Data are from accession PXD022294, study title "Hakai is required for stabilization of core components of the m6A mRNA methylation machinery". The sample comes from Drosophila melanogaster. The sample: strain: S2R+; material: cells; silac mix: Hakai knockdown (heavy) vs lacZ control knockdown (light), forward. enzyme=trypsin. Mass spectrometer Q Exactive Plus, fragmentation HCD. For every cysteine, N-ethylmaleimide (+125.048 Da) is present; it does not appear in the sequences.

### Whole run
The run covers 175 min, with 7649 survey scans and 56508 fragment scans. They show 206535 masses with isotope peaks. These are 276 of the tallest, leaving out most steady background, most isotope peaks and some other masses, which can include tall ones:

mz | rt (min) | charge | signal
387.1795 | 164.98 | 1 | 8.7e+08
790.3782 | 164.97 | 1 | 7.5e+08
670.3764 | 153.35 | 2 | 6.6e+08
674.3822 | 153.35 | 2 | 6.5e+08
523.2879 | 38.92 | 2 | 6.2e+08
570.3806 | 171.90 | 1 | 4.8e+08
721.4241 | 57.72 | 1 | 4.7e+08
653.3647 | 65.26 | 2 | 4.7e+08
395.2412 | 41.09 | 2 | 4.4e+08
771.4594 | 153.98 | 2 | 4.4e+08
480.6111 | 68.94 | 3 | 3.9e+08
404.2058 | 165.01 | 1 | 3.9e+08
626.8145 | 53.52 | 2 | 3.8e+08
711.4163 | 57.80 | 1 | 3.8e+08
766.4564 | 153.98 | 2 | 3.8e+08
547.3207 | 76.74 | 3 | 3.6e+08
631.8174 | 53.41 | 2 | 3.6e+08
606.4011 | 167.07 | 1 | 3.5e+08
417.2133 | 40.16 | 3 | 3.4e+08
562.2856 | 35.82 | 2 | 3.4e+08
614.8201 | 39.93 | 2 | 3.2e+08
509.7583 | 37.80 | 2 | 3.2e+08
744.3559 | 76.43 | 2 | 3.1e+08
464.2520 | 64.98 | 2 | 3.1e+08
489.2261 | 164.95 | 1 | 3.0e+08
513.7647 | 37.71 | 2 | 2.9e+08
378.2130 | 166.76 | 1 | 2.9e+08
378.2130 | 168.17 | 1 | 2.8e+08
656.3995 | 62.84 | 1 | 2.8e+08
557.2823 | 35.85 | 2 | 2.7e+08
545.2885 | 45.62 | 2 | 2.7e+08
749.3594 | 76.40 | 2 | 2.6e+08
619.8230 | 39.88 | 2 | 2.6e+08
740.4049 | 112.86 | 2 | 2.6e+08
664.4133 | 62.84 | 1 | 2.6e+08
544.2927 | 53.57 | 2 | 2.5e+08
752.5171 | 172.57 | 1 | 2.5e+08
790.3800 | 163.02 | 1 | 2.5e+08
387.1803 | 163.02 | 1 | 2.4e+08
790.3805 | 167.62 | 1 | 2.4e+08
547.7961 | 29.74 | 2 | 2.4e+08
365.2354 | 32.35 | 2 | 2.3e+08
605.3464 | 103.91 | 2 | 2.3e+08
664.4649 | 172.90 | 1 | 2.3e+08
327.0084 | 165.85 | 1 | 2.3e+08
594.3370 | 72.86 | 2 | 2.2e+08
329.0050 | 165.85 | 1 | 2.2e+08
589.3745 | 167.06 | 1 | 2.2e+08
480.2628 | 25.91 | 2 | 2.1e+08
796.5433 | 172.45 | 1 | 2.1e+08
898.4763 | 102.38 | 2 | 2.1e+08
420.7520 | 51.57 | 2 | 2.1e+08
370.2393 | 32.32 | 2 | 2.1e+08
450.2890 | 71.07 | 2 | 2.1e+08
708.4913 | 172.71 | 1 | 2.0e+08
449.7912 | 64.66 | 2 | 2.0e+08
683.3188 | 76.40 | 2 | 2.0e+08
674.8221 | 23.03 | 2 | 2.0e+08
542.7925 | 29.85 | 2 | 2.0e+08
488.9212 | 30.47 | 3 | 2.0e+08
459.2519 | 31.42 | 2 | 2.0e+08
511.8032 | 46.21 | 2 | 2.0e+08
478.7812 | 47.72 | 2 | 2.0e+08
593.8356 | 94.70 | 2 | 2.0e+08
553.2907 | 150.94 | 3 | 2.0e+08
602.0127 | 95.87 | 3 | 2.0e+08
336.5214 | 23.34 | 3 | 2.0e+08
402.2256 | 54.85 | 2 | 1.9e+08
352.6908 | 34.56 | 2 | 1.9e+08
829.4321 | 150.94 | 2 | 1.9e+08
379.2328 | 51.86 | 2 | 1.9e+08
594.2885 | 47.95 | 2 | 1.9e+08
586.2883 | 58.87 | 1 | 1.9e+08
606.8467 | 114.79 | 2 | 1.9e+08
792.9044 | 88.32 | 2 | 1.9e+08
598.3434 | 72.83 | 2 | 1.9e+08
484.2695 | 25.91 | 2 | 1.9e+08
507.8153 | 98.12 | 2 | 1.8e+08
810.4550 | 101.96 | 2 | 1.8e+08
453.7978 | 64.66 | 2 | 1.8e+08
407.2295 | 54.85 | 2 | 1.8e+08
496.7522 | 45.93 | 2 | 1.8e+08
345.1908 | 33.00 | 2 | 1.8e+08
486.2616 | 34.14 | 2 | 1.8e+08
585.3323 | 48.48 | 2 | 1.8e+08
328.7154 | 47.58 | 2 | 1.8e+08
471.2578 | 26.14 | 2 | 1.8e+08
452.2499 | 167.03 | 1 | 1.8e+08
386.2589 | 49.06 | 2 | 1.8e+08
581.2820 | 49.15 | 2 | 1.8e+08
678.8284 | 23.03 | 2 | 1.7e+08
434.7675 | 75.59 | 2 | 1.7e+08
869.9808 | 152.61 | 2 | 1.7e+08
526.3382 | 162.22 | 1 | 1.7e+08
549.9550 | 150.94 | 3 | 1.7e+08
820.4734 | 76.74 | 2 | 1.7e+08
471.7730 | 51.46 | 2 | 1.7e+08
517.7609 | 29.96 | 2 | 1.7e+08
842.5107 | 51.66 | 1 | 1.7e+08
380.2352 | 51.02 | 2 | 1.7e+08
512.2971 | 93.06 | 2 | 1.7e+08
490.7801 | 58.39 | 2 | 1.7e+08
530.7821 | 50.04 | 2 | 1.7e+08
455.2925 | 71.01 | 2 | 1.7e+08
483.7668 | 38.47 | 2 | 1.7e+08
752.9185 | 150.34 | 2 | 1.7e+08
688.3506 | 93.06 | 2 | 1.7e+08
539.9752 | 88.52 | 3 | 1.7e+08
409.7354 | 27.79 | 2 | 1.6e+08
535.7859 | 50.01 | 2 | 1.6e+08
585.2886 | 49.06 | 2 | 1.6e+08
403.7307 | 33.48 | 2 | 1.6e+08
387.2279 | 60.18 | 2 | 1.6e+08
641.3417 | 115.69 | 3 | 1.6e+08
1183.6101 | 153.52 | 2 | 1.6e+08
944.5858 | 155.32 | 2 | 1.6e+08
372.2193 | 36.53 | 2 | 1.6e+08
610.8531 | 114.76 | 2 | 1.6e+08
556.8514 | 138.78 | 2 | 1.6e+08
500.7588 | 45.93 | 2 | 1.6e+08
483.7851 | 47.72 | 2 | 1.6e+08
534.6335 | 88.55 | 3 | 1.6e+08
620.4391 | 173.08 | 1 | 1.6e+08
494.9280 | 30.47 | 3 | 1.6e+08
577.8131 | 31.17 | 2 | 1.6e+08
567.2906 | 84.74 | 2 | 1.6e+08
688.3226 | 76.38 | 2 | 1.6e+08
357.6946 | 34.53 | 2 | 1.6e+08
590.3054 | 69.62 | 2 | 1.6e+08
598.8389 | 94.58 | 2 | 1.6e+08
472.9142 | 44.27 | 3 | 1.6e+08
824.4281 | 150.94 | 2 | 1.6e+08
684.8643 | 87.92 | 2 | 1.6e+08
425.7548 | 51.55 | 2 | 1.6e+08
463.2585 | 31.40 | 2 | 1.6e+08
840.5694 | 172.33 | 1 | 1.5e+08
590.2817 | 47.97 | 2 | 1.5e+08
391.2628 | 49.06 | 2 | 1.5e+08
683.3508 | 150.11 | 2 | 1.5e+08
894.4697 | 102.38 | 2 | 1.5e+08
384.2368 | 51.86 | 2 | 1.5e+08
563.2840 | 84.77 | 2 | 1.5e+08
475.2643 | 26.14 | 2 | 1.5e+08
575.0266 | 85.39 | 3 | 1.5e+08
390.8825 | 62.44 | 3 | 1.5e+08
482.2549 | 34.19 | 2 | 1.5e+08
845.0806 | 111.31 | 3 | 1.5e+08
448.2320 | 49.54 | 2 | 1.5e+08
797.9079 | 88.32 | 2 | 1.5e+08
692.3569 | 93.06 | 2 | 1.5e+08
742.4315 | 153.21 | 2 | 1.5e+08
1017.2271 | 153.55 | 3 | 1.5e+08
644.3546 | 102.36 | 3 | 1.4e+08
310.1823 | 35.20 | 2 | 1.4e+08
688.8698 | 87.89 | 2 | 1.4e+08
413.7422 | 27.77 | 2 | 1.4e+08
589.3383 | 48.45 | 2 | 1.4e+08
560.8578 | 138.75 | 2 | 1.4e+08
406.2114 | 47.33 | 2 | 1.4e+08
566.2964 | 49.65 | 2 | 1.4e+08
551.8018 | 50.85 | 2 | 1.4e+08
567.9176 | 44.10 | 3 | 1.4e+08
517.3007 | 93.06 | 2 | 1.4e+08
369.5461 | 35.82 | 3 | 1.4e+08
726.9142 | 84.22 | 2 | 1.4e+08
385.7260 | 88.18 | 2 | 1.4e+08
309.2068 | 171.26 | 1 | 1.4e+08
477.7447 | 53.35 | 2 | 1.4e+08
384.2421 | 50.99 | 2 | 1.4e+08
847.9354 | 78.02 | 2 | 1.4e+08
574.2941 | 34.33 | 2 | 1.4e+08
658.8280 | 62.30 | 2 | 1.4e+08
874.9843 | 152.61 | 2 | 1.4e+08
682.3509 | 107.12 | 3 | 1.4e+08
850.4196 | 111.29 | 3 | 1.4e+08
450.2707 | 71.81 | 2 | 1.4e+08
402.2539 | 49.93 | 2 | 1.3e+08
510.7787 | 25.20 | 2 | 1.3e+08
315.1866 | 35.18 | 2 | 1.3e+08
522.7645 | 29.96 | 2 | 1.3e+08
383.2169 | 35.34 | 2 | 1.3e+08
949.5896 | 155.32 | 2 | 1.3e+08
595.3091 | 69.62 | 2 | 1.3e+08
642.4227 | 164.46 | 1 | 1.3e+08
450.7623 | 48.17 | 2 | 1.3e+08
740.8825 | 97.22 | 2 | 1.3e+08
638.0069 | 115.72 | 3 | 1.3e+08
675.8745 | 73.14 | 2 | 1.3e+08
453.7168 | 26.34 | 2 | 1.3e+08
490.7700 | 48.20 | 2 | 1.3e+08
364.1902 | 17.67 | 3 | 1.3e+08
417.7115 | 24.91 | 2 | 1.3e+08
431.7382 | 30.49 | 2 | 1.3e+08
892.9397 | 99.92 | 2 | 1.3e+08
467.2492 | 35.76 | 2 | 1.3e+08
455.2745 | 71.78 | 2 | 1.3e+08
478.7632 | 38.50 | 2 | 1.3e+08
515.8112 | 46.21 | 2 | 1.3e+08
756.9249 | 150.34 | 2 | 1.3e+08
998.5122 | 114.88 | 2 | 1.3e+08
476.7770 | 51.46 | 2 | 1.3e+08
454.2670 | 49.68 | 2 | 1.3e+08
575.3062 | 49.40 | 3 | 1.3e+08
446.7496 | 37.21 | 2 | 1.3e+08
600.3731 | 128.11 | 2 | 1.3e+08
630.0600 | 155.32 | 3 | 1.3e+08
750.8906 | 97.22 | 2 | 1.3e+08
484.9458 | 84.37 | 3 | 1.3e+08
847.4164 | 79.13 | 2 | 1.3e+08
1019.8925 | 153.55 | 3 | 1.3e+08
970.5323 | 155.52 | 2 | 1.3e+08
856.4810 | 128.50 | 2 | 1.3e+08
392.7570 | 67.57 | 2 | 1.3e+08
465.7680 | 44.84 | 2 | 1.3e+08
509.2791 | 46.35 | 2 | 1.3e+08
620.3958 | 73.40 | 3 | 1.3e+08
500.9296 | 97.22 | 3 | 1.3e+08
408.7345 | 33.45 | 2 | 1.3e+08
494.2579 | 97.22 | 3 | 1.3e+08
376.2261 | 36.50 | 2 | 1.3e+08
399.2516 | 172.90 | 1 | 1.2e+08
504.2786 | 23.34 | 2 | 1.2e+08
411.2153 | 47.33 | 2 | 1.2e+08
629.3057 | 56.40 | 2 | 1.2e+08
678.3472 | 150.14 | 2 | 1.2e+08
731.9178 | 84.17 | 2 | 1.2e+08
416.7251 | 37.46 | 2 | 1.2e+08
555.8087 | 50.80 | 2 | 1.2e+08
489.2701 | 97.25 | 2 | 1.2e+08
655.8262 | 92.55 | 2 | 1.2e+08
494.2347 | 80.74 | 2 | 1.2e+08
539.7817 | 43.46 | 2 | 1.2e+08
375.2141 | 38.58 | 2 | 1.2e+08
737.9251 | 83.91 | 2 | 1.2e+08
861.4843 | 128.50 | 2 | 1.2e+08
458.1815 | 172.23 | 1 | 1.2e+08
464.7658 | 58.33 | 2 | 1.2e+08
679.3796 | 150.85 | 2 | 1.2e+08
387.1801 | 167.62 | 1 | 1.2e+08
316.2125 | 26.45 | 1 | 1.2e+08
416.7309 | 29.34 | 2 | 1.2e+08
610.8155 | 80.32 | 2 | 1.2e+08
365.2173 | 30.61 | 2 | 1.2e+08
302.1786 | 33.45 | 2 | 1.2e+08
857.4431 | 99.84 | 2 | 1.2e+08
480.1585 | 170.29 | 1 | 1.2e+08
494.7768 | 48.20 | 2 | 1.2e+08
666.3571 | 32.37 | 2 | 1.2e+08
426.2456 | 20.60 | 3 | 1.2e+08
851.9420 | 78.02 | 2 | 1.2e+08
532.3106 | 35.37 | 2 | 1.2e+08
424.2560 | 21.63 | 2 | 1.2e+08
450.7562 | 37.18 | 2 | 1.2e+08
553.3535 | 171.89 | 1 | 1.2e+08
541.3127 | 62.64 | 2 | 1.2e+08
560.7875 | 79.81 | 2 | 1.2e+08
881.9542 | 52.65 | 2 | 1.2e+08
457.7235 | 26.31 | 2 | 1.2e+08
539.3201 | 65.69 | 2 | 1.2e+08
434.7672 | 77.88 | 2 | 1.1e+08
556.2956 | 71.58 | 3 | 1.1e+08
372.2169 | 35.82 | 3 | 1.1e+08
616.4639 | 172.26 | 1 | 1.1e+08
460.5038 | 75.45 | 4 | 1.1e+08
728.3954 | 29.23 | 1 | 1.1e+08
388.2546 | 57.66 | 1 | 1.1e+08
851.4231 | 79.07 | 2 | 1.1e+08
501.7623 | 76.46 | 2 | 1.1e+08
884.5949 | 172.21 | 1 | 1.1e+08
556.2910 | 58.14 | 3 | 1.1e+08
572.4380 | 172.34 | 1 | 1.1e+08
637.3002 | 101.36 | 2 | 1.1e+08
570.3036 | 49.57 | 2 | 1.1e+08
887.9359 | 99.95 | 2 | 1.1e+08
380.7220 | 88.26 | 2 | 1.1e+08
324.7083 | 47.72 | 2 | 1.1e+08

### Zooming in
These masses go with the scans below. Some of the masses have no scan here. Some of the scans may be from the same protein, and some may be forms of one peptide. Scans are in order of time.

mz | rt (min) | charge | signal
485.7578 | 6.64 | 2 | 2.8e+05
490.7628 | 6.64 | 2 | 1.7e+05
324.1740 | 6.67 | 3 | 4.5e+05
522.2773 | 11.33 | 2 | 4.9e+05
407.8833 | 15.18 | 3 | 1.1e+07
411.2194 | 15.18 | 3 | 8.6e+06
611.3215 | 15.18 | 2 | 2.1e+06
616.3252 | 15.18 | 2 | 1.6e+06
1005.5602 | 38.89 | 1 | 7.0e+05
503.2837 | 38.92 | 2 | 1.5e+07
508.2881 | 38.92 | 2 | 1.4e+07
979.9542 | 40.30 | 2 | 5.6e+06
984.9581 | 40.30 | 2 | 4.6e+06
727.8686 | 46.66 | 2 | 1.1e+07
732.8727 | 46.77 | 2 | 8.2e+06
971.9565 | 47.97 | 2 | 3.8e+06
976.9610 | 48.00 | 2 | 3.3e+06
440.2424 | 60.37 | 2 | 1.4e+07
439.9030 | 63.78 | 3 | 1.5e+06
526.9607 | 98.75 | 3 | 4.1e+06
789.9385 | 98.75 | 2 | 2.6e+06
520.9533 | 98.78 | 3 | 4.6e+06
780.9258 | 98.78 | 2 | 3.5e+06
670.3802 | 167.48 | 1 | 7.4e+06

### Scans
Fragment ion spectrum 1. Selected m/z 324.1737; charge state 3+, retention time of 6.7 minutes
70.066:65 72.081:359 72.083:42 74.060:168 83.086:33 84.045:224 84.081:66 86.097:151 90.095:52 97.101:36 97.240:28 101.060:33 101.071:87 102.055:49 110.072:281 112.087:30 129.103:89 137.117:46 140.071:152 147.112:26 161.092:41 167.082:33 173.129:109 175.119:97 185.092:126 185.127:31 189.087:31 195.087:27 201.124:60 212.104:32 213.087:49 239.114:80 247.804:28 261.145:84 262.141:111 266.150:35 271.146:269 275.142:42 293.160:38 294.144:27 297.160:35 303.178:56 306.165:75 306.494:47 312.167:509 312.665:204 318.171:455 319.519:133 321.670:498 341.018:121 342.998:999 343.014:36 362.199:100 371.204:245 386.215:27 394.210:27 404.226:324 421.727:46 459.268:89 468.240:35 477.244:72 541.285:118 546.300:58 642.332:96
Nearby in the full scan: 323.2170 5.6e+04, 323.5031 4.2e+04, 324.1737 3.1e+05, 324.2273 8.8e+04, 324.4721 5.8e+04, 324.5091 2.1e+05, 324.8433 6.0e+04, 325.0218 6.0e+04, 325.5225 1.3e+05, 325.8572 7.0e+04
Assignments: 321.670 y5 2+; 318.171 prec-H2O 3+; 72.081 imm V; 404.226 y3; 110.072 imm H; 271.146 y4 2+; 371.204 y6 2+; 84.045 imm Q-NH3; 312.665 y5-H2O 2+; 74.060 imm T; 541.285 y4; 262.141 y4-H2O 2+; 173.129 internal-TV-CO; 362.199 y6-H2O 2+; 175.119 y1; 642.332 y5; 101.071 a1; 239.114 internal-TH; 201.124 internal-TV; 303.178 y2; 213.087 b2-NH3; 421.727 y7 2+; 275.142 b5-H2O 2+; 212.104 b2-H2O; 112.087 imm R-NH3; 247.804 y6 3+; 386.215 y3-H2O
Peptide call: QTVTHTQR
Confidence: 99%

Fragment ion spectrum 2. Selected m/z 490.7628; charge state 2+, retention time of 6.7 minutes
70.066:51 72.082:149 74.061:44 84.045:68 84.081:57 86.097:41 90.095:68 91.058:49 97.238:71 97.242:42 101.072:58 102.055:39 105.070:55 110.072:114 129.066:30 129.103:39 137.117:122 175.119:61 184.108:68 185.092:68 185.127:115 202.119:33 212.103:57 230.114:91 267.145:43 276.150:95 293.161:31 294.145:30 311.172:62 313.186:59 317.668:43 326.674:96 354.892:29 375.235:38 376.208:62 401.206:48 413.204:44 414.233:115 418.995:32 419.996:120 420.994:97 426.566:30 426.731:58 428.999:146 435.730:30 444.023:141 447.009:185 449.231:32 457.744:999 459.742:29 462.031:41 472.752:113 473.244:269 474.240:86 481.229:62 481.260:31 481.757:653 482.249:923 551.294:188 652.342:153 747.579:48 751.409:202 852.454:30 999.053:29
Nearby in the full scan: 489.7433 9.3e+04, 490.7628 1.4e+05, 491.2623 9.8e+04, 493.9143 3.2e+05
Against scan 1, this peptide measures about 10.01 Da heavier. Moved by the same mass, divided by the ion's charge: scan 1's y1 to 185.127, y2 to 313.186, y3 to 414.233, y4 to 551.294, y4 2+ to 276.150.
Assignments: 482.249 prec-NH3 2+; 481.757 prec-H2O 2+; 751.409 y6; 551.294 y4; 652.342 y5; 72.082 imm V; 185.127 y1; 414.233 y3; 110.072 imm H; 326.674 y5 2+; 276.150 y4 2+; 230.114 b2; 84.045 imm Q-NH3; 376.208 y6 2+; 311.172 b3-H2O; 313.186 y2; 426.731 y7 2+; 101.072 a1; 212.103 b2-H2O; 413.204 b4-NH3; 74.061 imm T; 317.668 y5-H2O 2+; 267.145 y4-H2O 2+; 202.119 a2; 852.454 y7
Peptide call: QTVTHTQR[+10.0083]
Confidence: 99%

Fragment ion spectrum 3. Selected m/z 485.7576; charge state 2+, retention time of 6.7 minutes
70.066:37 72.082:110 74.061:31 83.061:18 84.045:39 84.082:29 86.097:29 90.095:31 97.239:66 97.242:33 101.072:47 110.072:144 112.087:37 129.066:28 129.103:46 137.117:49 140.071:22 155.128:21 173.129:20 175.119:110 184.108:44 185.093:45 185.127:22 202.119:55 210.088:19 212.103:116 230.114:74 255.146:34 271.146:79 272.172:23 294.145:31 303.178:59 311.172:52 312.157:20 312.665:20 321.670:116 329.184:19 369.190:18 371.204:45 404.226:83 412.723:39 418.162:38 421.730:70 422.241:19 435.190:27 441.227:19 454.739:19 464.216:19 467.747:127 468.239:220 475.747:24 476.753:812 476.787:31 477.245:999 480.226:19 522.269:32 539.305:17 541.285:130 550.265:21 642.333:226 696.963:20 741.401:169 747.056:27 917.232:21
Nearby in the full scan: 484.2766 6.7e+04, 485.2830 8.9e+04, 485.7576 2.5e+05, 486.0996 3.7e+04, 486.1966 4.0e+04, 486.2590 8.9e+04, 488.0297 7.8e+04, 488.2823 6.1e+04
The same neutral mass as scan 1, at another charge and at about the same time. Recurring here: scan 1's y2, y3, y4, y4 2+, y5, y5 2+, y6 2+ and y7 2+.
Assignments: 477.245 prec-NH3 2+; 476.753 prec-H2O 2+; 642.333 y5; 741.401 y6; 110.072 imm H; 541.285 y4; 212.103 b2-H2O; 321.670 y5 2+; 175.119 y1; 72.082 imm V; 404.226 y3; 271.146 y4 2+; 230.114 b2; 421.730 y7 2+; 303.178 y2; 202.119 a2; 311.172 b3-H2O; 101.072 a1; 371.204 y6 2+; 84.045 imm Q-NH3; 412.723 y7-H2O 2+; 112.087 imm R-NH3; 74.061 imm T; 550.265 b5-NH3; 312.665 y5-H2O 2+; 312.157 b3-NH3; 329.184 b3
Peptide call: QTVTHTQR
Confidence: 99%

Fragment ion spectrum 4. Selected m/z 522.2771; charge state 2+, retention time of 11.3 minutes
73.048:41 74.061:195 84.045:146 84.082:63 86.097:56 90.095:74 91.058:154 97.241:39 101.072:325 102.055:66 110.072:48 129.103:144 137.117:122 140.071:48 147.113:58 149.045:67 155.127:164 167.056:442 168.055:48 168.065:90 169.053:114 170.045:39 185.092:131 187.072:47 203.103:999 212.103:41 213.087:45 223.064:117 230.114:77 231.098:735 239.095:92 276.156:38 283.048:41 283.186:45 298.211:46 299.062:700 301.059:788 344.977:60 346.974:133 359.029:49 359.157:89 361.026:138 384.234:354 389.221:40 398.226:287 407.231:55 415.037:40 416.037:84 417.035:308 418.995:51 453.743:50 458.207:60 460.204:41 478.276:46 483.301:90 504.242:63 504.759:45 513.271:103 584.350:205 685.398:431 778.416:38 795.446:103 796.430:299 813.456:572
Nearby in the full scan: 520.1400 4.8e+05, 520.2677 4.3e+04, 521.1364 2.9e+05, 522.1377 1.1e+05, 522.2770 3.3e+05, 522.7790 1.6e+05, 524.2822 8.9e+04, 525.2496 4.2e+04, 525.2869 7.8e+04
Assignments: 203.103 a2; 231.098 b2; 813.456 y7; 685.398 y6; 384.234 y3; 101.072 imm Q; 796.430 y7-NH3; 398.226 y7-H2O 2+; 584.350 y5; 74.061 a1; 155.127 y1; 84.045 imm E-H2O; 137.117 y1-H2O; 513.271 prec-H2O 2+; 795.446 y7-H2O; 483.301 y4; 359.157 b3; 230.114 internal-QT; 102.055 imm E; 407.231 y7 2+; 213.087 b2-H2O; 283.186 y2; 212.103 internal-QT-H2O; 460.204 b4
Peptide call: TEQTTVTQK[+8.0142]
Confidence: 99%

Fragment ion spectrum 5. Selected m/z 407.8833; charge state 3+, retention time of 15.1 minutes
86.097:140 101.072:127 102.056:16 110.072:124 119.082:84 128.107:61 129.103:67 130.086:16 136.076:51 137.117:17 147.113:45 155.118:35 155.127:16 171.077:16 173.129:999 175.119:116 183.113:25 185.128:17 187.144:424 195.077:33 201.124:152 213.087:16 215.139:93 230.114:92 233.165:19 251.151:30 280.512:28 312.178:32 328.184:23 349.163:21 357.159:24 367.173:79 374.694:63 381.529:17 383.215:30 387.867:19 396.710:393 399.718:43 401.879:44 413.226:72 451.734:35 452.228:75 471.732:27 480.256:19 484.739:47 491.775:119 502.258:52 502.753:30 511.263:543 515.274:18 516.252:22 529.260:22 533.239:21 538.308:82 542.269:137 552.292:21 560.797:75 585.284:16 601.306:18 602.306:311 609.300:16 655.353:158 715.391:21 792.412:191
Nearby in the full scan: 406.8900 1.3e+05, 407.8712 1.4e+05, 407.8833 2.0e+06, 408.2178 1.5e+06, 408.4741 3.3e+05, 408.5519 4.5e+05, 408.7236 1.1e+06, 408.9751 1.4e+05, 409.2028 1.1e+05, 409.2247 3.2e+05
Assignments: 173.129 a2; 511.263 y8 2+; 396.710 y6 2+; 792.412 y6; 655.353 y5; 201.124 b2; 86.097 imm L/I; 542.269 y4; 101.072 imm Q; 110.072 imm H; 175.119 y1; 230.114 internal-TQ; 367.173 internal-TQH; 452.228 y7-NH3 2+; 560.797 y9 2+; 413.226 y3; 502.258 y8-H2O 2+; 401.879 prec-H2O 3+; 451.734 y7-H2O 2+; 312.178 y2; 251.151 internal-HL; 502.753 y8-NH3 2+; 183.113 b2-H2O; 328.184 y5 2+; 349.163 internal-TQH-H2O; 480.256 internal-TQHL; 102.056 imm E
Peptide call: TVTQHLETHR
Confidence: 99%

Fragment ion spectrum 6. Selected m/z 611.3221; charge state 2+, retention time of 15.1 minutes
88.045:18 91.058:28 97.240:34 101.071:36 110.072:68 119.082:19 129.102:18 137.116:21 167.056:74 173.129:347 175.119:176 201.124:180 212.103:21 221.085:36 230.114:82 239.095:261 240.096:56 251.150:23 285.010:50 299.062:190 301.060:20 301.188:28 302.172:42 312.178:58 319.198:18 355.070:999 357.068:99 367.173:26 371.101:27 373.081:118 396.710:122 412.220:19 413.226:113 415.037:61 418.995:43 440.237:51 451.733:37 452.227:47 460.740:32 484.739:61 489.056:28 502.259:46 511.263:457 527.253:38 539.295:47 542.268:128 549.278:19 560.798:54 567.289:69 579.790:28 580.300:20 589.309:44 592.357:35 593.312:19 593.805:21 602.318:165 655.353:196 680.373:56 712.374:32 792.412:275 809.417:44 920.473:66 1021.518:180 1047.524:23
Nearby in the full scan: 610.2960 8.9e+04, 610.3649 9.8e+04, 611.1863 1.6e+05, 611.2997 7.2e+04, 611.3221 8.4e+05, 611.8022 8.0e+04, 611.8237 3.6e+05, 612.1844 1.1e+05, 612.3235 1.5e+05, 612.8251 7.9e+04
Same neutral mass as scan 5, at another charge and at about the same time. The peaks in common include that scan's y2, y3, y4, y5, y6, y6 2+, y8 2+ and y9 2+.
Assignments: 511.263 y8 2+; 173.129 a2; 792.412 y6; 655.353 y5; 1021.518 y8; 201.124 b2; 175.119 y1; 602.318 prec-H2O 2+; 542.268 y4; 396.710 y6 2+; 413.226 y3; 230.114 internal-TQ; 567.289 b5; 110.072 imm H; 920.473 y7; 312.178 y2; 680.373 b6; 560.798 y9 2+; 452.227 y7-NH3 2+; 539.295 a5; 502.259 y8-H2O 2+; 809.417 b7; 302.172 b3; 451.733 y7-H2O 2+; 101.071 imm Q; 460.740 y7 2+; 367.173 internal-TQH; 251.150 internal-HL; 1047.524 b9; 212.103 internal-TQ-H2O; 549.278 b5-H2O; 412.220 b4-H2O
Peptide call: TVTQHLETHR
Confidence: 99%

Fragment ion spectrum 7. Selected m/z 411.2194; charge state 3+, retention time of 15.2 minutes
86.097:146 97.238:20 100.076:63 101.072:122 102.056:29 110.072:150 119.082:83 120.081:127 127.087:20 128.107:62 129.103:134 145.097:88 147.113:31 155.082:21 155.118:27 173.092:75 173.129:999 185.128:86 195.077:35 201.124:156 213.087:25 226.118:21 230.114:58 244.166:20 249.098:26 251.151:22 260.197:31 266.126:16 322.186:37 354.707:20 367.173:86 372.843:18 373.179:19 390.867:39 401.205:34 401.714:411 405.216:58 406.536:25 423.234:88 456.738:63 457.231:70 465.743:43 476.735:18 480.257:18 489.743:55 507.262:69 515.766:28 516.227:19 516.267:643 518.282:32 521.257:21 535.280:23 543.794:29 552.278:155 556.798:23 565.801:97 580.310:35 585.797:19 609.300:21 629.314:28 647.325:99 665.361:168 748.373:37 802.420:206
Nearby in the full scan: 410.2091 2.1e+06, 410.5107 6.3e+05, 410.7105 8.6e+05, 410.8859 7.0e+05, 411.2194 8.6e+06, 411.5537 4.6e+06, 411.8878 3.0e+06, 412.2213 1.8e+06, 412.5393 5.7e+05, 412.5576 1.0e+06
Against scan 6, the neutral mass is about 10.01 Da heavier. Recurring here: scan 6's b2. Shifted by that mass: that scan's y1 to 185.128, y2 to 322.186, y3 to 423.234, y4 to 552.278, y5 to 665.361.
Assignments: 173.129 a2; 516.267 y8 2+; 401.714 y6 2+; 802.420 y6; 665.361 y5; 201.124 b2; 552.278 y4; 110.072 imm H; 86.097 imm L/I; 101.072 imm Q; 565.801 y9 2+; 423.234 y3; 367.173 internal-TQH; 185.128 y1; 457.231 y7-NH3 2+; 507.262 y8-H2O 2+; 456.738 y7-H2O 2+; 230.114 internal-TQ; 405.216 b7 2+; 465.743 y7 2+; 322.186 y2; 102.056 imm E; 556.798 y9-H2O 2+; 251.151 internal-HL; 480.257 internal-TQHL; 266.126 internal-QH
Peptide call: TVTQHLETHR[+10.0083]
Confidence: 99%

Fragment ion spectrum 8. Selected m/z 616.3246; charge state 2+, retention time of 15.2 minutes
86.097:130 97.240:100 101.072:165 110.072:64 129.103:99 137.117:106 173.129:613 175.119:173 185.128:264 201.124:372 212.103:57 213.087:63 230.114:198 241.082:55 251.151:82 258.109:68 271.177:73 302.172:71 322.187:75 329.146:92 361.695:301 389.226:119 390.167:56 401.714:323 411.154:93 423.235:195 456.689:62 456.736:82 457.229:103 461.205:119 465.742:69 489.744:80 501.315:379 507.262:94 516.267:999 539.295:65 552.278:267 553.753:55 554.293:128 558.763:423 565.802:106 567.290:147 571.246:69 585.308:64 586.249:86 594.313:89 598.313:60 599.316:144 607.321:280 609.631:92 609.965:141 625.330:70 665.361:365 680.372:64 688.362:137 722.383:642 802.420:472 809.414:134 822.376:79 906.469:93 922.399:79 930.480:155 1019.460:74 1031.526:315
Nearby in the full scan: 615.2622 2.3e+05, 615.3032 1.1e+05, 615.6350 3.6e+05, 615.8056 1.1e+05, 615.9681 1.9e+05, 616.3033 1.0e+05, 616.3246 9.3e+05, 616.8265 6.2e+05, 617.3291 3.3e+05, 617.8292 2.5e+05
The same neutral mass as scan 7, in a different charge state and at about the same time. The peaks in common include scan 7's y3, y4, y5, y6, y6 2+, y7 2+, y8 2+ and y9 2+.
Assignments: 516.267 y8 2+; 173.129 a2; 802.420 y6; 201.124 b2; 665.361 y5; 401.714 y6 2+; 1031.526 y8; 607.321 prec-H2O 2+; 552.278 y4; 185.128 y1; 230.114 internal-TQ; 423.235 y3; 101.072 imm Q; 930.480 y7; 567.290 b5; 809.414 b7; 86.097 imm L/I; 565.802 y9 2+; 457.229 y7-NH3 2+; 507.262 y8-H2O 2+; 251.151 internal-HL; 456.736 y7-H2O 2+; 322.187 y2; 302.172 b3; 465.742 y7 2+; 539.295 a5; 110.072 imm H; 680.372 b6; 212.103 internal-TQ-H2O
Peptide call: TVTQHLETHR[+10.0083]
Confidence: 99%

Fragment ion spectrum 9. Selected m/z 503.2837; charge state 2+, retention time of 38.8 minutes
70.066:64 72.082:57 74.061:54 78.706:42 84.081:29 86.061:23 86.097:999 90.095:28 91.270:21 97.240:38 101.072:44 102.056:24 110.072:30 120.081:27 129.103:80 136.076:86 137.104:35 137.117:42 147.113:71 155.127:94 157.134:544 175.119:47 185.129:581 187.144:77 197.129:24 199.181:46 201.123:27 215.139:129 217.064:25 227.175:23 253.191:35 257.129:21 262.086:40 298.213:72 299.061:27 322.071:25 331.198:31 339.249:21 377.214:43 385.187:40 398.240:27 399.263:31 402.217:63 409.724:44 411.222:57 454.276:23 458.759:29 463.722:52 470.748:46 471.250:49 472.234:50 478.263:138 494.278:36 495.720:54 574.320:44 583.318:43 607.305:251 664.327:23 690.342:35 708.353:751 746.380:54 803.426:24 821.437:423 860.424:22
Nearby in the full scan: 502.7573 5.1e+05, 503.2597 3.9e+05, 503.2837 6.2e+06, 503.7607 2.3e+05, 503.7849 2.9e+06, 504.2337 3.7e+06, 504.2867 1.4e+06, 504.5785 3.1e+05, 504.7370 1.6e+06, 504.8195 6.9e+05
Assignments: 86.097 imm L/I; 708.353 y6; 185.129 b2; 157.134 a2; 821.437 y7; 607.305 y5; 478.263 y4; 215.139 internal-IT; 187.144 internal-IT-CO; 298.213 b3; 402.217 y7-H2O 2+; 411.222 y7 2+; 74.061 imm T; 175.119 y1; 199.181 internal-LI-CO; 377.214 y3; 494.278 prec-H2O 2+; 690.342 y6-H2O; 399.263 b4; 458.759 y8-H2O 2+; 102.056 imm E; 803.426 y7-H2O; 197.129 internal-IT-H2O; 227.175 internal-LI
Peptide call: ALITETTTR
Confidence: 99%

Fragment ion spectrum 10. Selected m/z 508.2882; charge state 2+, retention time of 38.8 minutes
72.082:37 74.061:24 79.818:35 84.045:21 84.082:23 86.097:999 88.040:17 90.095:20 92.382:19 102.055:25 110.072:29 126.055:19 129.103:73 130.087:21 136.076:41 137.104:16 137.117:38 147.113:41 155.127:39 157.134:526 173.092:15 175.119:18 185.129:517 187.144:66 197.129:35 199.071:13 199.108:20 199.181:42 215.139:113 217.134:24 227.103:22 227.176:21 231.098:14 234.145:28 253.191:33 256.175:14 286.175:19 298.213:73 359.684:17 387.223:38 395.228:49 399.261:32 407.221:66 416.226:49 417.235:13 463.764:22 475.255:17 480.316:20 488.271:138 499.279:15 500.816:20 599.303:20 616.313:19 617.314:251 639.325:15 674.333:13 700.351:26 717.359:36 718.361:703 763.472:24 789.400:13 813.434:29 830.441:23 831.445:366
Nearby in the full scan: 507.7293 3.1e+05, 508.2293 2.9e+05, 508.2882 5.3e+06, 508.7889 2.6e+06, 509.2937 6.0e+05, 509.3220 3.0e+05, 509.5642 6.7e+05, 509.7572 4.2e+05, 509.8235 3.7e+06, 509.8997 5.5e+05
Compared with scan 9, the neutral mass is about 10.01 Da heavier. Recurring here: that scan's b2, b3 and b4. Shifted by that mass, divided by the ion's charge: scan 9's y3 to 387.223, y4 to 488.271, y5 to 617.314, y6 to 718.361, y7 2+ to 416.226.
Assignments: 86.097 imm L/I; 718.361 y6; 157.134 a2; 185.129 b2; 831.445 b8; 617.314 y5; 488.271 y4; 215.139 internal-IT; 298.213 b3; 187.144 internal-IT-CO; 407.221 y7-H2O 2+; 416.226 y7 2+; 199.181 internal-LI-CO; 387.223 y3; 197.129 internal-IT-H2O; 399.261 b4; 813.434 b8-H2O; 700.351 y6-H2O; 102.055 imm E; 74.061 imm T; 463.764 y8-H2O 2+; 227.176 internal-LI; 84.045 imm E-H2O; 599.303 y5-H2O; 286.175 y2; 359.684 y6 2+; 499.279 prec-H2O 2+; 231.098 internal-TE
Peptide call: ALITETTTR[+10.0083]
Confidence: 99%

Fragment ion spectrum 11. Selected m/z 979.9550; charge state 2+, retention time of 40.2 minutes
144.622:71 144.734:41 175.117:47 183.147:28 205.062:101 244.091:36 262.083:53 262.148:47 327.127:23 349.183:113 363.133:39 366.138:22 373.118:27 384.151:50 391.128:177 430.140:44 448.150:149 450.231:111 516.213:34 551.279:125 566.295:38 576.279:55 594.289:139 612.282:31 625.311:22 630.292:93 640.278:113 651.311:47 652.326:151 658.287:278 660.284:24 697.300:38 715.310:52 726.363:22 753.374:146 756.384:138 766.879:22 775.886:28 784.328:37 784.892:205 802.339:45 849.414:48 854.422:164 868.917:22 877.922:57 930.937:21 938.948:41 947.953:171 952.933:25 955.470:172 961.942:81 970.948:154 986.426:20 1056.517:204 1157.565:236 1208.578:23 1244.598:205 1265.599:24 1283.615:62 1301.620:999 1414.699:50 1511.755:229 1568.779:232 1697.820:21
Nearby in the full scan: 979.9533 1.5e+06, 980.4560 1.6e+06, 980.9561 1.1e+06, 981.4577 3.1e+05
Assignments: 1301.620 y13; 658.287 b7; 1157.565 y11; 1568.779 y16; 1511.755 y15; 1244.598 y12; 784.892 y16 2+; 1056.517 y10; 391.128 b4; 955.470 y9; 947.953 prec-CH4SO 2+; 854.422 y8; 970.948 prec-H2O 2+; 652.326 y6; 448.150 b5; 753.374 y7; 594.289 b7-CH4SO; 756.384 y15 2+; 551.279 y5; 349.183 y3; 640.278 b7-H2O; 450.231 y4; 205.062 b2; 630.292 a7; 1283.615 y13-H2O; 877.922 y18 2+; 262.083 b3; 715.310 b8; 1414.699 y14; 384.151 b5-CH4SO; 849.414 y17 2+; 175.117 y1; 262.148 y2; 651.311 y13 2+; 802.339 b9; 430.140 b5-H2O; 363.133 a4; 697.300 b8-H2O; 784.328 b9-H2O; 244.091 internal-GGE; 775.886 y16-H2O 2+; 373.118 b4-H2O; 327.127 b4-CH4SO; 868.917 y18-H2O 2+; 1697.820 y17; 986.426 b11-H2O
Peptide call: M[+15.9949]GGEGPIGSTTTTTTTTSSR
Confidence: 99%

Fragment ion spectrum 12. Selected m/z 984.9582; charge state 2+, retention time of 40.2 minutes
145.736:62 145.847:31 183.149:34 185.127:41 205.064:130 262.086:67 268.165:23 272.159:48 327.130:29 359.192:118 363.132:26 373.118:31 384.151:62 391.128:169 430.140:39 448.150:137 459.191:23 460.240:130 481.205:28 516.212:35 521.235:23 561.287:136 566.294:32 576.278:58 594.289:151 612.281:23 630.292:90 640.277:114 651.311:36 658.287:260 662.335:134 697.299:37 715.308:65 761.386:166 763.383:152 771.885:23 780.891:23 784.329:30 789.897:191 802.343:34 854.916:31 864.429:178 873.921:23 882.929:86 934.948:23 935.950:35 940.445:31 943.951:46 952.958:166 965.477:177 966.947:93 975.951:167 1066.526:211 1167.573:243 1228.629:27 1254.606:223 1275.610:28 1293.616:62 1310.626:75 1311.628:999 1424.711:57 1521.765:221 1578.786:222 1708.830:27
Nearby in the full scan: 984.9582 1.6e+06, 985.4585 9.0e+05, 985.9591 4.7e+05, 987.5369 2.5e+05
Against scan 11, this peptide measures about 10.01 Da heavier. Recurring here: scan 11's b2, b3, b4, b5, b7, b8 and b9. Moved by the same mass: that scan's y1 to 185.127, y2 to 272.159, y3 to 359.192, y4 to 460.240, y5 to 561.287.
Assignments: 1311.628 y13; 658.287 b7; 1167.573 y11; 1254.606 y12; 1578.786 y16; 1521.765 y15; 1066.526 y10; 789.897 y16 2+; 864.429 y8; 965.477 y9; 391.128 b4; 975.951 prec-H2O 2+; 761.386 y15 2+; 952.958 prec-CH4SO 2+; 763.383 y7; 594.289 b7-CH4SO; 448.150 b5; 561.287 y5; 662.335 y6; 460.240 y4; 205.064 b2; 359.192 y3; 640.277 b7-H2O; 630.292 a7; 882.929 y18 2+; 262.086 b3; 715.308 b8; 384.151 b5-CH4SO; 1293.616 y13-H2O; 1424.711 y14; 272.159 y2; 185.127 y1; 430.140 b5-H2O; 697.299 b8-H2O; 651.311 b8-CH4SO; 802.343 b9; 373.118 b4-H2O; 784.329 b9-H2O; 327.130 b4-CH4SO; 481.205 b6-CH4SO; 363.132 a4; 780.891 y16-H2O 2+; 268.165 internal-GPI; 873.921 y18-H2O 2+
Peptide call: M[+15.9949]GGEGPIGSTTTTTTTTSSR[+10.0083]
Confidence: 99%

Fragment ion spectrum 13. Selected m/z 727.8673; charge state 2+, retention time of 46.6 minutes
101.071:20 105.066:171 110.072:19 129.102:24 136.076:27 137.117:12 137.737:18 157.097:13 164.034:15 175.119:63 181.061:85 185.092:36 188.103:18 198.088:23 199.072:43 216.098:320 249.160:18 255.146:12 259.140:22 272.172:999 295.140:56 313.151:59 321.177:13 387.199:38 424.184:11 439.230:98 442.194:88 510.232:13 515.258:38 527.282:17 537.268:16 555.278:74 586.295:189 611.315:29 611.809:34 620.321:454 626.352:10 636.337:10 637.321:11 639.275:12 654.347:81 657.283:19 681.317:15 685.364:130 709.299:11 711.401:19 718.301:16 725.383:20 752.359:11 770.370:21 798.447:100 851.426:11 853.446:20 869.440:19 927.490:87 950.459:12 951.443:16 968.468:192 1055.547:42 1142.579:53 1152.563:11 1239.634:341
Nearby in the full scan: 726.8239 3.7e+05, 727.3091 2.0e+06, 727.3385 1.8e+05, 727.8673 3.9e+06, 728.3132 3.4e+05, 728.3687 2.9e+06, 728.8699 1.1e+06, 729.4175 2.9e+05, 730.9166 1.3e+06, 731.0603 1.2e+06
Assignments: 272.172 y2; 620.321 y11 2+; 1239.634 y11; 216.098 b2; 586.295 y5; 685.364 y6; 798.447 y7; 442.194 internal-PSQE; 927.490 y8; 654.347 internal-PSQELV; 555.278 internal-PSQEL; 175.119 y1; 313.151 b3; 295.140 b3-H2O; 1142.579 y10; 199.072 b2-NH3; 1055.547 y9; 387.199 y3; 515.258 y4; 185.092 internal-PS; 611.809 y11-NH3 2+; 611.315 y11-H2O 2+; 198.088 b2-H2O; 770.370 b7; 101.071 imm Q; 657.283 b6; 869.440 b8; 188.103 a2; 510.232 b5-H2O; 157.097 internal-PS-CO; 255.146 y2-NH3; 639.275 b6-H2O; 752.359 b7-H2O; 851.426 b8-H2O
Peptide call: SQPSQELVAQDPR
Confidence: 99%

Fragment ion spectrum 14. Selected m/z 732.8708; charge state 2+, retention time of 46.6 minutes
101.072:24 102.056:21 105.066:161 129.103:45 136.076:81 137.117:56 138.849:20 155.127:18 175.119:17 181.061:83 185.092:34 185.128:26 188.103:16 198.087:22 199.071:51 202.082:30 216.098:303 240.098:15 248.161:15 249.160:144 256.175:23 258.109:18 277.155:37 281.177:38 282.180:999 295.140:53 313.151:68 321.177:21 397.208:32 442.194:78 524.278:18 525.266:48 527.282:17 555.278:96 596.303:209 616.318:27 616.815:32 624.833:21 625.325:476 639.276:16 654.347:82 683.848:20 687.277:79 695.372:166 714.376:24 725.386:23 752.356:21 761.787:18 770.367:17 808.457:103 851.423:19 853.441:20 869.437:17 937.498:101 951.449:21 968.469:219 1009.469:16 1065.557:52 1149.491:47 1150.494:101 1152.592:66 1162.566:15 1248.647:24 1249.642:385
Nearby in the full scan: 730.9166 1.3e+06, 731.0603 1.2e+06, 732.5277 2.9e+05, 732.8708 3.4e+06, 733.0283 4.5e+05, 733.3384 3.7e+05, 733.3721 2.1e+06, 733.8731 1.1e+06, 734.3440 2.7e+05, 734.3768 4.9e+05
Against scan 13, the neutral mass is about 10.01 Da heavier. Recurring here: scan 13's b2, b3, b7 and b8. Moved by the same mass: scan 13's y1 to 185.128, y2 to 282.180, y3 to 397.208, y4 to 525.266, y5 to 596.303.
Assignments: 282.180 y2; 625.325 y11 2+; 1249.642 y11; 216.098 b2; 596.303 y5; 695.372 y6; 808.457 y7; 937.498 y8; 555.278 internal-PSQEL; 654.347 internal-PSQELV; 442.194 internal-PSQE; 313.151 b3; 1152.592 y10; 295.140 b3-H2O; 1065.557 y9; 199.071 b2-NH3; 525.266 y4; 185.092 internal-PS; 397.208 y3; 616.815 y11-NH3 2+; 616.318 y11-H2O 2+; 185.128 y1; 101.072 imm Q; 198.087 b2-H2O; 102.056 imm E; 752.356 b7-H2O; 851.423 b8-H2O; 258.109 internal-QE; 524.278 y9-H2O 2+; 869.437 b8; 770.367 b7; 188.103 a2; 639.276 b6-H2O; 240.098 internal-QE-H2O
Peptide call: SQPSQELVAQDPR[+10.0083]
Confidence: 99%

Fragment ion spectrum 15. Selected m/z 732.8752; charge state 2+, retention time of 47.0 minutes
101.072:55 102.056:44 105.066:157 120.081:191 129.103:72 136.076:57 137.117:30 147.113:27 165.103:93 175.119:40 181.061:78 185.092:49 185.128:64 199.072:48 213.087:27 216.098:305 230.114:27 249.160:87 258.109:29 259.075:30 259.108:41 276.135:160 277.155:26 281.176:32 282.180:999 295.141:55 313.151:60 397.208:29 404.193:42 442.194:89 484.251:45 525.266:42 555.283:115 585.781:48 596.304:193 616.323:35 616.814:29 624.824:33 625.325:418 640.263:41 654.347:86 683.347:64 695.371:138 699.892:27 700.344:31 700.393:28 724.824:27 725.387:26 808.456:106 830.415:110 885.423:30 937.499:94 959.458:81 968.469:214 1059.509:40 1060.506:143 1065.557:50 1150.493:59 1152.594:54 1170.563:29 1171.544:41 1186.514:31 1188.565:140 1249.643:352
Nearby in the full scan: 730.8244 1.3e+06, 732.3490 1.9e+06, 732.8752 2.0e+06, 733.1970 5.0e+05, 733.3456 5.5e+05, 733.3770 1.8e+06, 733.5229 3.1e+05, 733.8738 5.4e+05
Same precursor as scan 14 and at about the same time. Shared peaks include that scan's y5, y6, y7, y8, y9, y10, y11 and y11 2+.
Assignments: 282.180 y2; 625.325 y11 2+; 1249.643 y11; 216.098 b2; 596.304 y5; 695.371 y6; 808.456 y7; 937.499 y8; 442.194 internal-PSQE; 654.347 internal-PSQELV; 185.128 y1; 313.151 b3; 295.141 b3-H2O; 101.072 imm Q; 1152.594 y10; 1065.557 y9; 185.092 internal-PS; 199.072 b2-NH3; 102.056 imm E; 525.266 y4; 640.263 b6-NH3; 616.323 y11-H2O 2+; 616.814 y11-NH3 2+; 397.208 y3; 258.109 internal-QE; 213.087 internal-DP; 230.114 internal-QE-CO
Peptide call: SQPSQELVAQDPR[+10.0083]
Confidence: 99%

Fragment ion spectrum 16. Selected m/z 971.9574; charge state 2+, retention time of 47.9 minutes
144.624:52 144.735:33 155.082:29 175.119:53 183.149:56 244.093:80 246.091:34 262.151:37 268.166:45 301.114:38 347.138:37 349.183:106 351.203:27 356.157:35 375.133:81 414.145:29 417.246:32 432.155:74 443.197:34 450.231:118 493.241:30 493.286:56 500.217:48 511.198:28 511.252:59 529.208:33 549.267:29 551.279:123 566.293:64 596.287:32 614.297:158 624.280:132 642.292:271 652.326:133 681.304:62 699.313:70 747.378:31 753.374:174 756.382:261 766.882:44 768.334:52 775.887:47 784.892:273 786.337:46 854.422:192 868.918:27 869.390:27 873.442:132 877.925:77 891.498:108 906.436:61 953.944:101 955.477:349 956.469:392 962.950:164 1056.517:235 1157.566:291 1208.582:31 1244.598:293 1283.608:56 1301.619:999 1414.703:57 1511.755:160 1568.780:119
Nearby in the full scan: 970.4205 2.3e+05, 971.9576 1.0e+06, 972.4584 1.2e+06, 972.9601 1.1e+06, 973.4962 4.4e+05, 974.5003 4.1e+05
Against scan 11, this peptide measures about 16.00 Da lighter. Shared peaks include that scan's y12, y13, y14, y15, y15 2+, y16, y16 2+ and y18 2+. Shifted by that mass: that scan's b3 to 246.091, b4 to 375.133, b5 to 432.155, b7 to 642.292, b8 to 699.313.
Assignments: 1301.619 y13; 955.477 y9; 1244.598 y12; 1157.566 y11; 784.892 y16 2+; 642.292 b7; 756.382 y15 2+; 1056.517 y10; 854.422 y8; 753.374 y7; 962.950 prec-H2O 2+; 1511.755 y15; 614.297 a7; 652.326 y6; 624.280 b7-H2O; 551.279 y5; 1568.780 y16; 450.231 y4; 349.183 y3; 375.133 b4; 244.093 internal-GGE; 877.925 y18 2+; 432.155 b5; 699.313 b8; 681.304 b8-H2O; 906.436 y19 2+; 1414.703 y14; 1283.608 y13-H2O; 175.119 y1; 768.334 b9-H2O; 775.887 y16-H2O 2+; 268.166 internal-GPI; 301.114 internal-GGEG; 262.151 y2; 347.138 a4; 246.091 b3; 529.208 b6; 747.378 y15-H2O 2+; 414.145 b5-H2O; 155.082 internal-GP; 511.198 b6-H2O; 868.918 y18-H2O 2+; 869.390 b10-H2O
Peptide call: MGGEGPIGSTTTTTTTTSSR
Confidence: 99%

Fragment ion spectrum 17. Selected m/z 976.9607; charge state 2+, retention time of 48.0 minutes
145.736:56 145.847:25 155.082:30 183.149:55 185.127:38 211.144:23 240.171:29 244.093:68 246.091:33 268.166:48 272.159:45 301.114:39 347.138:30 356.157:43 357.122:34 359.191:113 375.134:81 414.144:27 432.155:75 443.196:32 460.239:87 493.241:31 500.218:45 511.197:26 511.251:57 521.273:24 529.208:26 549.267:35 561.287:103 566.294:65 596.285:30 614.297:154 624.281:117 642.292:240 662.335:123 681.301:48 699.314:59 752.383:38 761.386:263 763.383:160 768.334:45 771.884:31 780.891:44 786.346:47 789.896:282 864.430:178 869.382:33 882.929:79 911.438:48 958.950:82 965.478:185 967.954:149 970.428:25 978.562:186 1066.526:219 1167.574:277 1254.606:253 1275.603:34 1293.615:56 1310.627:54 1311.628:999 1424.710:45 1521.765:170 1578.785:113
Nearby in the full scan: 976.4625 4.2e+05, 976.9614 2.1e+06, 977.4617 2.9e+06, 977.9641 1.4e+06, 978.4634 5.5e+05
Relative to scan 16, this peptide measures about 10.01 Da heavier. Recurring here: scan 16's b3, b4, b5, b6, b7 and b8. Shifted by that mass: that scan's y1 to 185.127, y2 to 272.159, y3 to 359.191, y4 to 460.239, y5 to 561.287.
Assignments: 1311.628 y13; 789.896 y16 2+; 1167.574 y11; 761.386 y15 2+; 1254.606 y12; 642.292 b7; 1066.526 y10; 965.478 y9; 864.430 y8; 1521.765 y15; 763.383 y7; 614.297 a7; 967.954 prec-H2O 2+; 662.335 y6; 624.281 b7-H2O; 359.191 y3; 1578.785 y16; 561.287 y5; 460.239 y4; 375.134 b4; 882.929 y18 2+; 432.155 b5; 244.093 internal-GGE; 699.314 b8; 1293.615 y13-H2O; 183.149 internal-PI-CO; 911.438 y19 2+; 268.166 internal-GPI; 681.301 b8-H2O; 786.346 b9; 768.334 b9-H2O; 272.159 y2; 1424.710 y14; 780.891 y16-H2O 2+; 301.114 internal-GGEG; 752.383 y15-H2O 2+; 185.127 y1; 357.122 b4-H2O; 246.091 b3; 869.382 b10-H2O; 155.082 internal-GP; 347.138 a4; 414.144 b5-H2O; 529.208 b6; 511.197 b6-H2O; 970.428 b11-H2O; 211.144 internal-PI
Peptide call: MGGEGPIGSTTTTTTTTSSR[+10.0083]
Confidence: 99%

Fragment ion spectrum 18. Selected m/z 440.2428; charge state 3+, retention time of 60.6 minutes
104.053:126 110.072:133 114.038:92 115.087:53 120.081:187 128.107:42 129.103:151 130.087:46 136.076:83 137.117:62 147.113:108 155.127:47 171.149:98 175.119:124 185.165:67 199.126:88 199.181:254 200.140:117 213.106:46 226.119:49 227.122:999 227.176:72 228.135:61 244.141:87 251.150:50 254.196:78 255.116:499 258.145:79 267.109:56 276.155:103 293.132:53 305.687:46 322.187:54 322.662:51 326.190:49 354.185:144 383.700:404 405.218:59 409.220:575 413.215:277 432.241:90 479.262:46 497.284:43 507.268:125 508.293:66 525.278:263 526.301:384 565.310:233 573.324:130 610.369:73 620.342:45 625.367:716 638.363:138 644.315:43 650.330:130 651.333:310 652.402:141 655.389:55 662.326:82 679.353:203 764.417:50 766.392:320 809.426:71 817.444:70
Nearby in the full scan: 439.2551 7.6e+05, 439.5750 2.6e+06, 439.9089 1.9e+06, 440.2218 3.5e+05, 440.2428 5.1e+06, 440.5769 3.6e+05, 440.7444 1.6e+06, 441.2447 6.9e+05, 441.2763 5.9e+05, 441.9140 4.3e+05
Assignments: 409.220 y3; 525.278 b5; 565.310 y5; 679.353 y6; 120.081 imm F; 638.363 b6; 507.268 b5-H2O; 175.119 y1; 244.141 b2; 662.326 y6-NH3; 610.369 a6; 809.426 b8; 508.293 y4; 405.218 b8 2+; 322.187 y2; 497.284 a5
Peptide call: SRPPSLNGVSFR with an M+2 precursor
Confidence: 99%

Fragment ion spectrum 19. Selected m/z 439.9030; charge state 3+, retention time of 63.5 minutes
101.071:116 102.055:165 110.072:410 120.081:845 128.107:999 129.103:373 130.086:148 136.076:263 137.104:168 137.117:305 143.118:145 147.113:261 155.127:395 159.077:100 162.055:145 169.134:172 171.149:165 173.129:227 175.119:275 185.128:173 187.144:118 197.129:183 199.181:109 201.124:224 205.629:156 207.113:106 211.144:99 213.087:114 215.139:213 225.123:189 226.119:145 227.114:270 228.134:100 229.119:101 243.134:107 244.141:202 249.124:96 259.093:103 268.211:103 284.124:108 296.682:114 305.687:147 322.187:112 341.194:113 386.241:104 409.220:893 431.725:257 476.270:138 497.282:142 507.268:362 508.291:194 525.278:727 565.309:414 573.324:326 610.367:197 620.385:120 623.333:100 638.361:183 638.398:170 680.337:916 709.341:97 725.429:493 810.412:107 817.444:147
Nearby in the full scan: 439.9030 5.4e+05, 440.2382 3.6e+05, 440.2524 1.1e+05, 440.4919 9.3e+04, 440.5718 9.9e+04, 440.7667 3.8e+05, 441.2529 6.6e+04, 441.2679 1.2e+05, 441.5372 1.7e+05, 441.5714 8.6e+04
Assignments: 680.337 y6; 409.220 y3; 120.081 imm F; 525.278 b5; 565.309 y5; 507.268 b5-H2O; 175.119 y1; 227.114 b2-NH3; 431.725 y8-H2O 2+; 244.141 b2; 610.367 a6; 508.291 y4; 638.361 b6; 497.282 a5; 341.194 b3; 322.187 y2; 810.412 b8
Peptide call: SRPPSLN[+0.9840]GVSFR
Confidence: 99%

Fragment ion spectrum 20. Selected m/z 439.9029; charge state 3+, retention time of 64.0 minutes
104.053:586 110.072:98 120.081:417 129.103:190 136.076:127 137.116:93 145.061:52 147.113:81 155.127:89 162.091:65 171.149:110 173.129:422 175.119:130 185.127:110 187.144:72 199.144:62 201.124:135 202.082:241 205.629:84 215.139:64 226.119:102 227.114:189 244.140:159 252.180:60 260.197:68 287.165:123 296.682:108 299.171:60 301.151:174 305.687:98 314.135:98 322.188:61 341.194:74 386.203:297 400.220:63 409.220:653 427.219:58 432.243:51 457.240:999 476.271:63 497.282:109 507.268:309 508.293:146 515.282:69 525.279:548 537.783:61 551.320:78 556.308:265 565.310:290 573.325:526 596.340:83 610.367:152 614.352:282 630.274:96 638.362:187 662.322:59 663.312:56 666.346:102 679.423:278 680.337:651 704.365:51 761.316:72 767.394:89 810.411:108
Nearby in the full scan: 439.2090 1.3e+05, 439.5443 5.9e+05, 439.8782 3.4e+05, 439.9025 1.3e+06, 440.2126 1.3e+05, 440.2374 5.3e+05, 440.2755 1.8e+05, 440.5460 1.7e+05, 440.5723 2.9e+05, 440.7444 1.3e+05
The same precursor as scan 19 and at about the same time. Recurring here: that scan's b6, b8, y1, y2, y3, y4, y5 and y6.
Assignments: 409.220 y3; 680.337 y6; 525.279 b5; 120.081 imm F; 507.268 b5-H2O; 565.310 y5; 227.114 b2-NH3; 638.362 b6; 244.140 b2; 610.367 a6; 508.293 y4; 175.119 y1; 497.282 a5; 810.411 b8; 341.194 b3; 322.188 y2; 537.783 y10 2+; 662.322 y6-H2O; 663.312 y6-NH3
Peptide call: SRPPSLN[+0.9840]GVSFR
Confidence: 99%

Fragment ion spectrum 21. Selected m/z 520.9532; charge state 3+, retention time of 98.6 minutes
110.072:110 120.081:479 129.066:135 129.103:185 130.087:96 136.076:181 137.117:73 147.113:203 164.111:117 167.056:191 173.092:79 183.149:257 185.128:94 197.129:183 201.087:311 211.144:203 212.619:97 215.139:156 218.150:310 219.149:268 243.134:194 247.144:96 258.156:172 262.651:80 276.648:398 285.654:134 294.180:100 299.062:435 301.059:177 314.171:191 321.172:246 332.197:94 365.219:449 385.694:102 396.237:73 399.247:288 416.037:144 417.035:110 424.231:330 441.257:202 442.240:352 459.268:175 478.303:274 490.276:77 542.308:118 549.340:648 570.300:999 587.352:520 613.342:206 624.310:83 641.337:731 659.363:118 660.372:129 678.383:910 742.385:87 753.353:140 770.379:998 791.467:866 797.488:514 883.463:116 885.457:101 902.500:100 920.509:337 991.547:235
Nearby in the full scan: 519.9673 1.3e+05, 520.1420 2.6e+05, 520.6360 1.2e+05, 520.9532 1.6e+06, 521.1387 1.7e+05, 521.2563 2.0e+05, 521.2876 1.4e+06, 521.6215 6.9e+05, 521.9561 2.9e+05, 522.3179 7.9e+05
Assignments: 570.300 b5; 770.379 b7; 678.383 y6; 791.467 y7; 641.337 b6; 549.340 y5; 120.081 imm F; 365.219 y3; 276.648 b5-H2O 2+; 442.240 b4; 920.509 y8; 424.231 b4-H2O; 201.087 internal-AE; 218.150 y2; 478.303 y4; 321.172 b6 2+; 991.547 y9; 613.342 a6; 147.113 y1; 243.134 internal-EL; 314.171 internal-AEL; 129.103 y1-H2O; 258.156 b2; 215.139 internal-EL-CO; 753.353 b7-NH3; 285.654 b5 2+; 660.372 y6-H2O; 542.308 a5; 883.463 b8; 385.694 b7 2+; 902.500 y8-H2O; 212.619 b4-H2O 2+; 130.087 y1-NH3; 185.128 internal-AL; 332.197 internal-ALF; 742.385 a7; 624.310 b6-NH3; 173.092 internal-AE-CO; 396.237 y7 2+
Peptide call: RTPSQAELEALFAK
Confidence: 99%

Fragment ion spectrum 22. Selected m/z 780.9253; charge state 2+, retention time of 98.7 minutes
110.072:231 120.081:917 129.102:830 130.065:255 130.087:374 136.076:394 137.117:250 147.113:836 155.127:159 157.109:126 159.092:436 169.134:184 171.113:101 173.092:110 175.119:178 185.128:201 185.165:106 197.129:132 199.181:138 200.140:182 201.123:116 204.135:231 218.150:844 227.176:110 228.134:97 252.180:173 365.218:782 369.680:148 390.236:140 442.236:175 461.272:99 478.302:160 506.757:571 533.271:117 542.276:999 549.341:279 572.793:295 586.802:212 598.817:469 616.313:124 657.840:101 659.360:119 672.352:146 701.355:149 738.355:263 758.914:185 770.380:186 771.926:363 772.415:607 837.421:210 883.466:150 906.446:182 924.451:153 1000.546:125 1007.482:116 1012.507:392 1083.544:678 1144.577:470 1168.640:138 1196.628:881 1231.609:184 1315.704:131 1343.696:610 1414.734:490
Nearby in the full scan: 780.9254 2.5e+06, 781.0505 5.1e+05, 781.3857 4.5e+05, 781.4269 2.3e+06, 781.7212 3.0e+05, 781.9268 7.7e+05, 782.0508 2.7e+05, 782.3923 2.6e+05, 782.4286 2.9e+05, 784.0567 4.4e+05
Same neutral mass as scan 21, at another charge and at about the same time. Recurring here: that scan's b7, b8, y1, y2, y3, y4 and y5.
Assignments: 542.276 b10 2+; 120.081 imm F; 1196.628 b11; 218.150 y2; 147.113 y1; 129.102 y1-H2O; 365.218 y3; 1083.544 b10; 1343.696 b12; 772.415 prec-NH3 2+; 506.757 b9 2+; 1414.734 b13; 598.817 b11 2+; 1012.507 b9; 130.087 y1-NH3; 549.341 y5; 185.128 internal-AL; 770.380 b7; 200.140 y2-H2O; 478.302 y4; 883.466 b8; 672.352 b12 2+; 1168.640 a11; 1315.704 a12; 533.271 b10-H2O 2+; 201.123 y2-NH3; 461.272 y4-NH3
Peptide call: RTPSQAELEALFAK
Confidence: 99%

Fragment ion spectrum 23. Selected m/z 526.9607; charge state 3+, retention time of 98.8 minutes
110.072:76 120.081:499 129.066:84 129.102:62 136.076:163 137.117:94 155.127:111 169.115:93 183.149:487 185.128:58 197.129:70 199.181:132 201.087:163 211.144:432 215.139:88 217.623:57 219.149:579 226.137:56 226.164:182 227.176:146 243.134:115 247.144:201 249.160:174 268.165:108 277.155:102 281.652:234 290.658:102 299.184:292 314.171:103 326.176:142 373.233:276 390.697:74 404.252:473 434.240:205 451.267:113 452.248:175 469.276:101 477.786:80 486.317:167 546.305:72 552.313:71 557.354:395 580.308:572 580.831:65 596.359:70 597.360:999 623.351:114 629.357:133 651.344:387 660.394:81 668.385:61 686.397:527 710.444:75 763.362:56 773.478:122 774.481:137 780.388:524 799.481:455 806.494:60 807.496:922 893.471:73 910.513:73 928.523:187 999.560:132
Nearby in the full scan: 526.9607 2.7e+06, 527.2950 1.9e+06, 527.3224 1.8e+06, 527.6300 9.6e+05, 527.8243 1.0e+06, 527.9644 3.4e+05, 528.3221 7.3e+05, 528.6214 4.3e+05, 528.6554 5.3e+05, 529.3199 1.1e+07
Assignments: 580.308 b5; 686.397 y6; 780.388 b7; 120.081 imm F; 799.481 y7; 557.354 y5; 651.344 b6; 373.233 y3; 281.652 b5-H2O 2+; 434.240 b4-H2O; 928.523 y8; 226.164 y2; 452.248 b4; 486.317 y4; 201.087 internal-AE; 326.176 b6 2+; 999.560 y9; 243.134 internal-EL; 623.351 a6; 155.127 y1; 268.165 b2; 314.171 internal-AEL; 290.658 b5 2+; 137.117 y1-H2O; 215.139 internal-EL-CO; 390.697 b7 2+; 893.471 b8; 910.513 y8-H2O; 552.313 a5; 668.385 y6-H2O; 185.128 internal-AL; 217.623 b4-H2O 2+; 763.362 b7-NH3
Peptide call: R[+10.0083]TPSQAELEALFAK[+8.0142]
Confidence: 99%

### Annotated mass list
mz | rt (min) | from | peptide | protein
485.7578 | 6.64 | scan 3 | QTVTHTQR | Strica
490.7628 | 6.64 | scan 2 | QTVTHTQR[+10.0083] | Strica
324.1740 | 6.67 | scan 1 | QTVTHTQR | Strica
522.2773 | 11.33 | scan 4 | TEQTTVTQK[+8.0142] | Strica
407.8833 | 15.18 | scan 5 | TVTQHLETHR | Strica
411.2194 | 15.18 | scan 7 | TVTQHLETHR[+10.0083] | Strica
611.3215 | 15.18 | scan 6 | TVTQHLETHR | Strica
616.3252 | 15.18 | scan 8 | TVTQHLETHR[+10.0083] | Strica
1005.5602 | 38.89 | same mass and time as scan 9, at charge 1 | ALITETTTR | Strica
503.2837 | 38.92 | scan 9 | ALITETTTR | Strica
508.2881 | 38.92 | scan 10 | ALITETTTR[+10.0083] | Strica
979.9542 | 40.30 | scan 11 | M[+15.9949]GGEGPIGSTTTTTTTTSSR | Strica
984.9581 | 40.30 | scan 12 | M[+15.9949]GGEGPIGSTTTTTTTTSSR[+10.0083] | Strica
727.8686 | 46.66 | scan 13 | SQPSQELVAQDPR | Strica
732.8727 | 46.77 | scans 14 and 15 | SQPSQELVAQDPR[+10.0083] | Strica
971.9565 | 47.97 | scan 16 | MGGEGPIGSTTTTTTTTSSR | Strica
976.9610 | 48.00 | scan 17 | MGGEGPIGSTTTTTTTTSSR[+10.0083] | Strica
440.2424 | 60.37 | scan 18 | SRPPSLNGVSFR with an M+2 precursor | Strica
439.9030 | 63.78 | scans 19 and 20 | SRPPSLN[+0.9840]GVSFR | Strica
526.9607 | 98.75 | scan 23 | R[+10.0083]TPSQAELEALFAK[+8.0142] | Strica
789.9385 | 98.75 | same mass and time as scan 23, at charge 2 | R[+10.0083]TPSQAELEALFAK[+8.0142] | Strica
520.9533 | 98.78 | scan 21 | RTPSQAELEALFAK | Strica
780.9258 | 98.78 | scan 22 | RTPSQAELEALFAK | Strica
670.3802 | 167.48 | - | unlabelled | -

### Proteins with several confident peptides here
- Scans 1, 2, 3, 4, 5, 6, 7, 8, 9, 10, 11, 12, 13, 14, 15, 16, 17, 18, 19, 20, 21, 22 and 23: 8 peptides of DREAM (Strica, Q7KHK9). These scans cover residues 13-25, 62-92, 95-126, 148-156 and 160-169 of its 527 residues.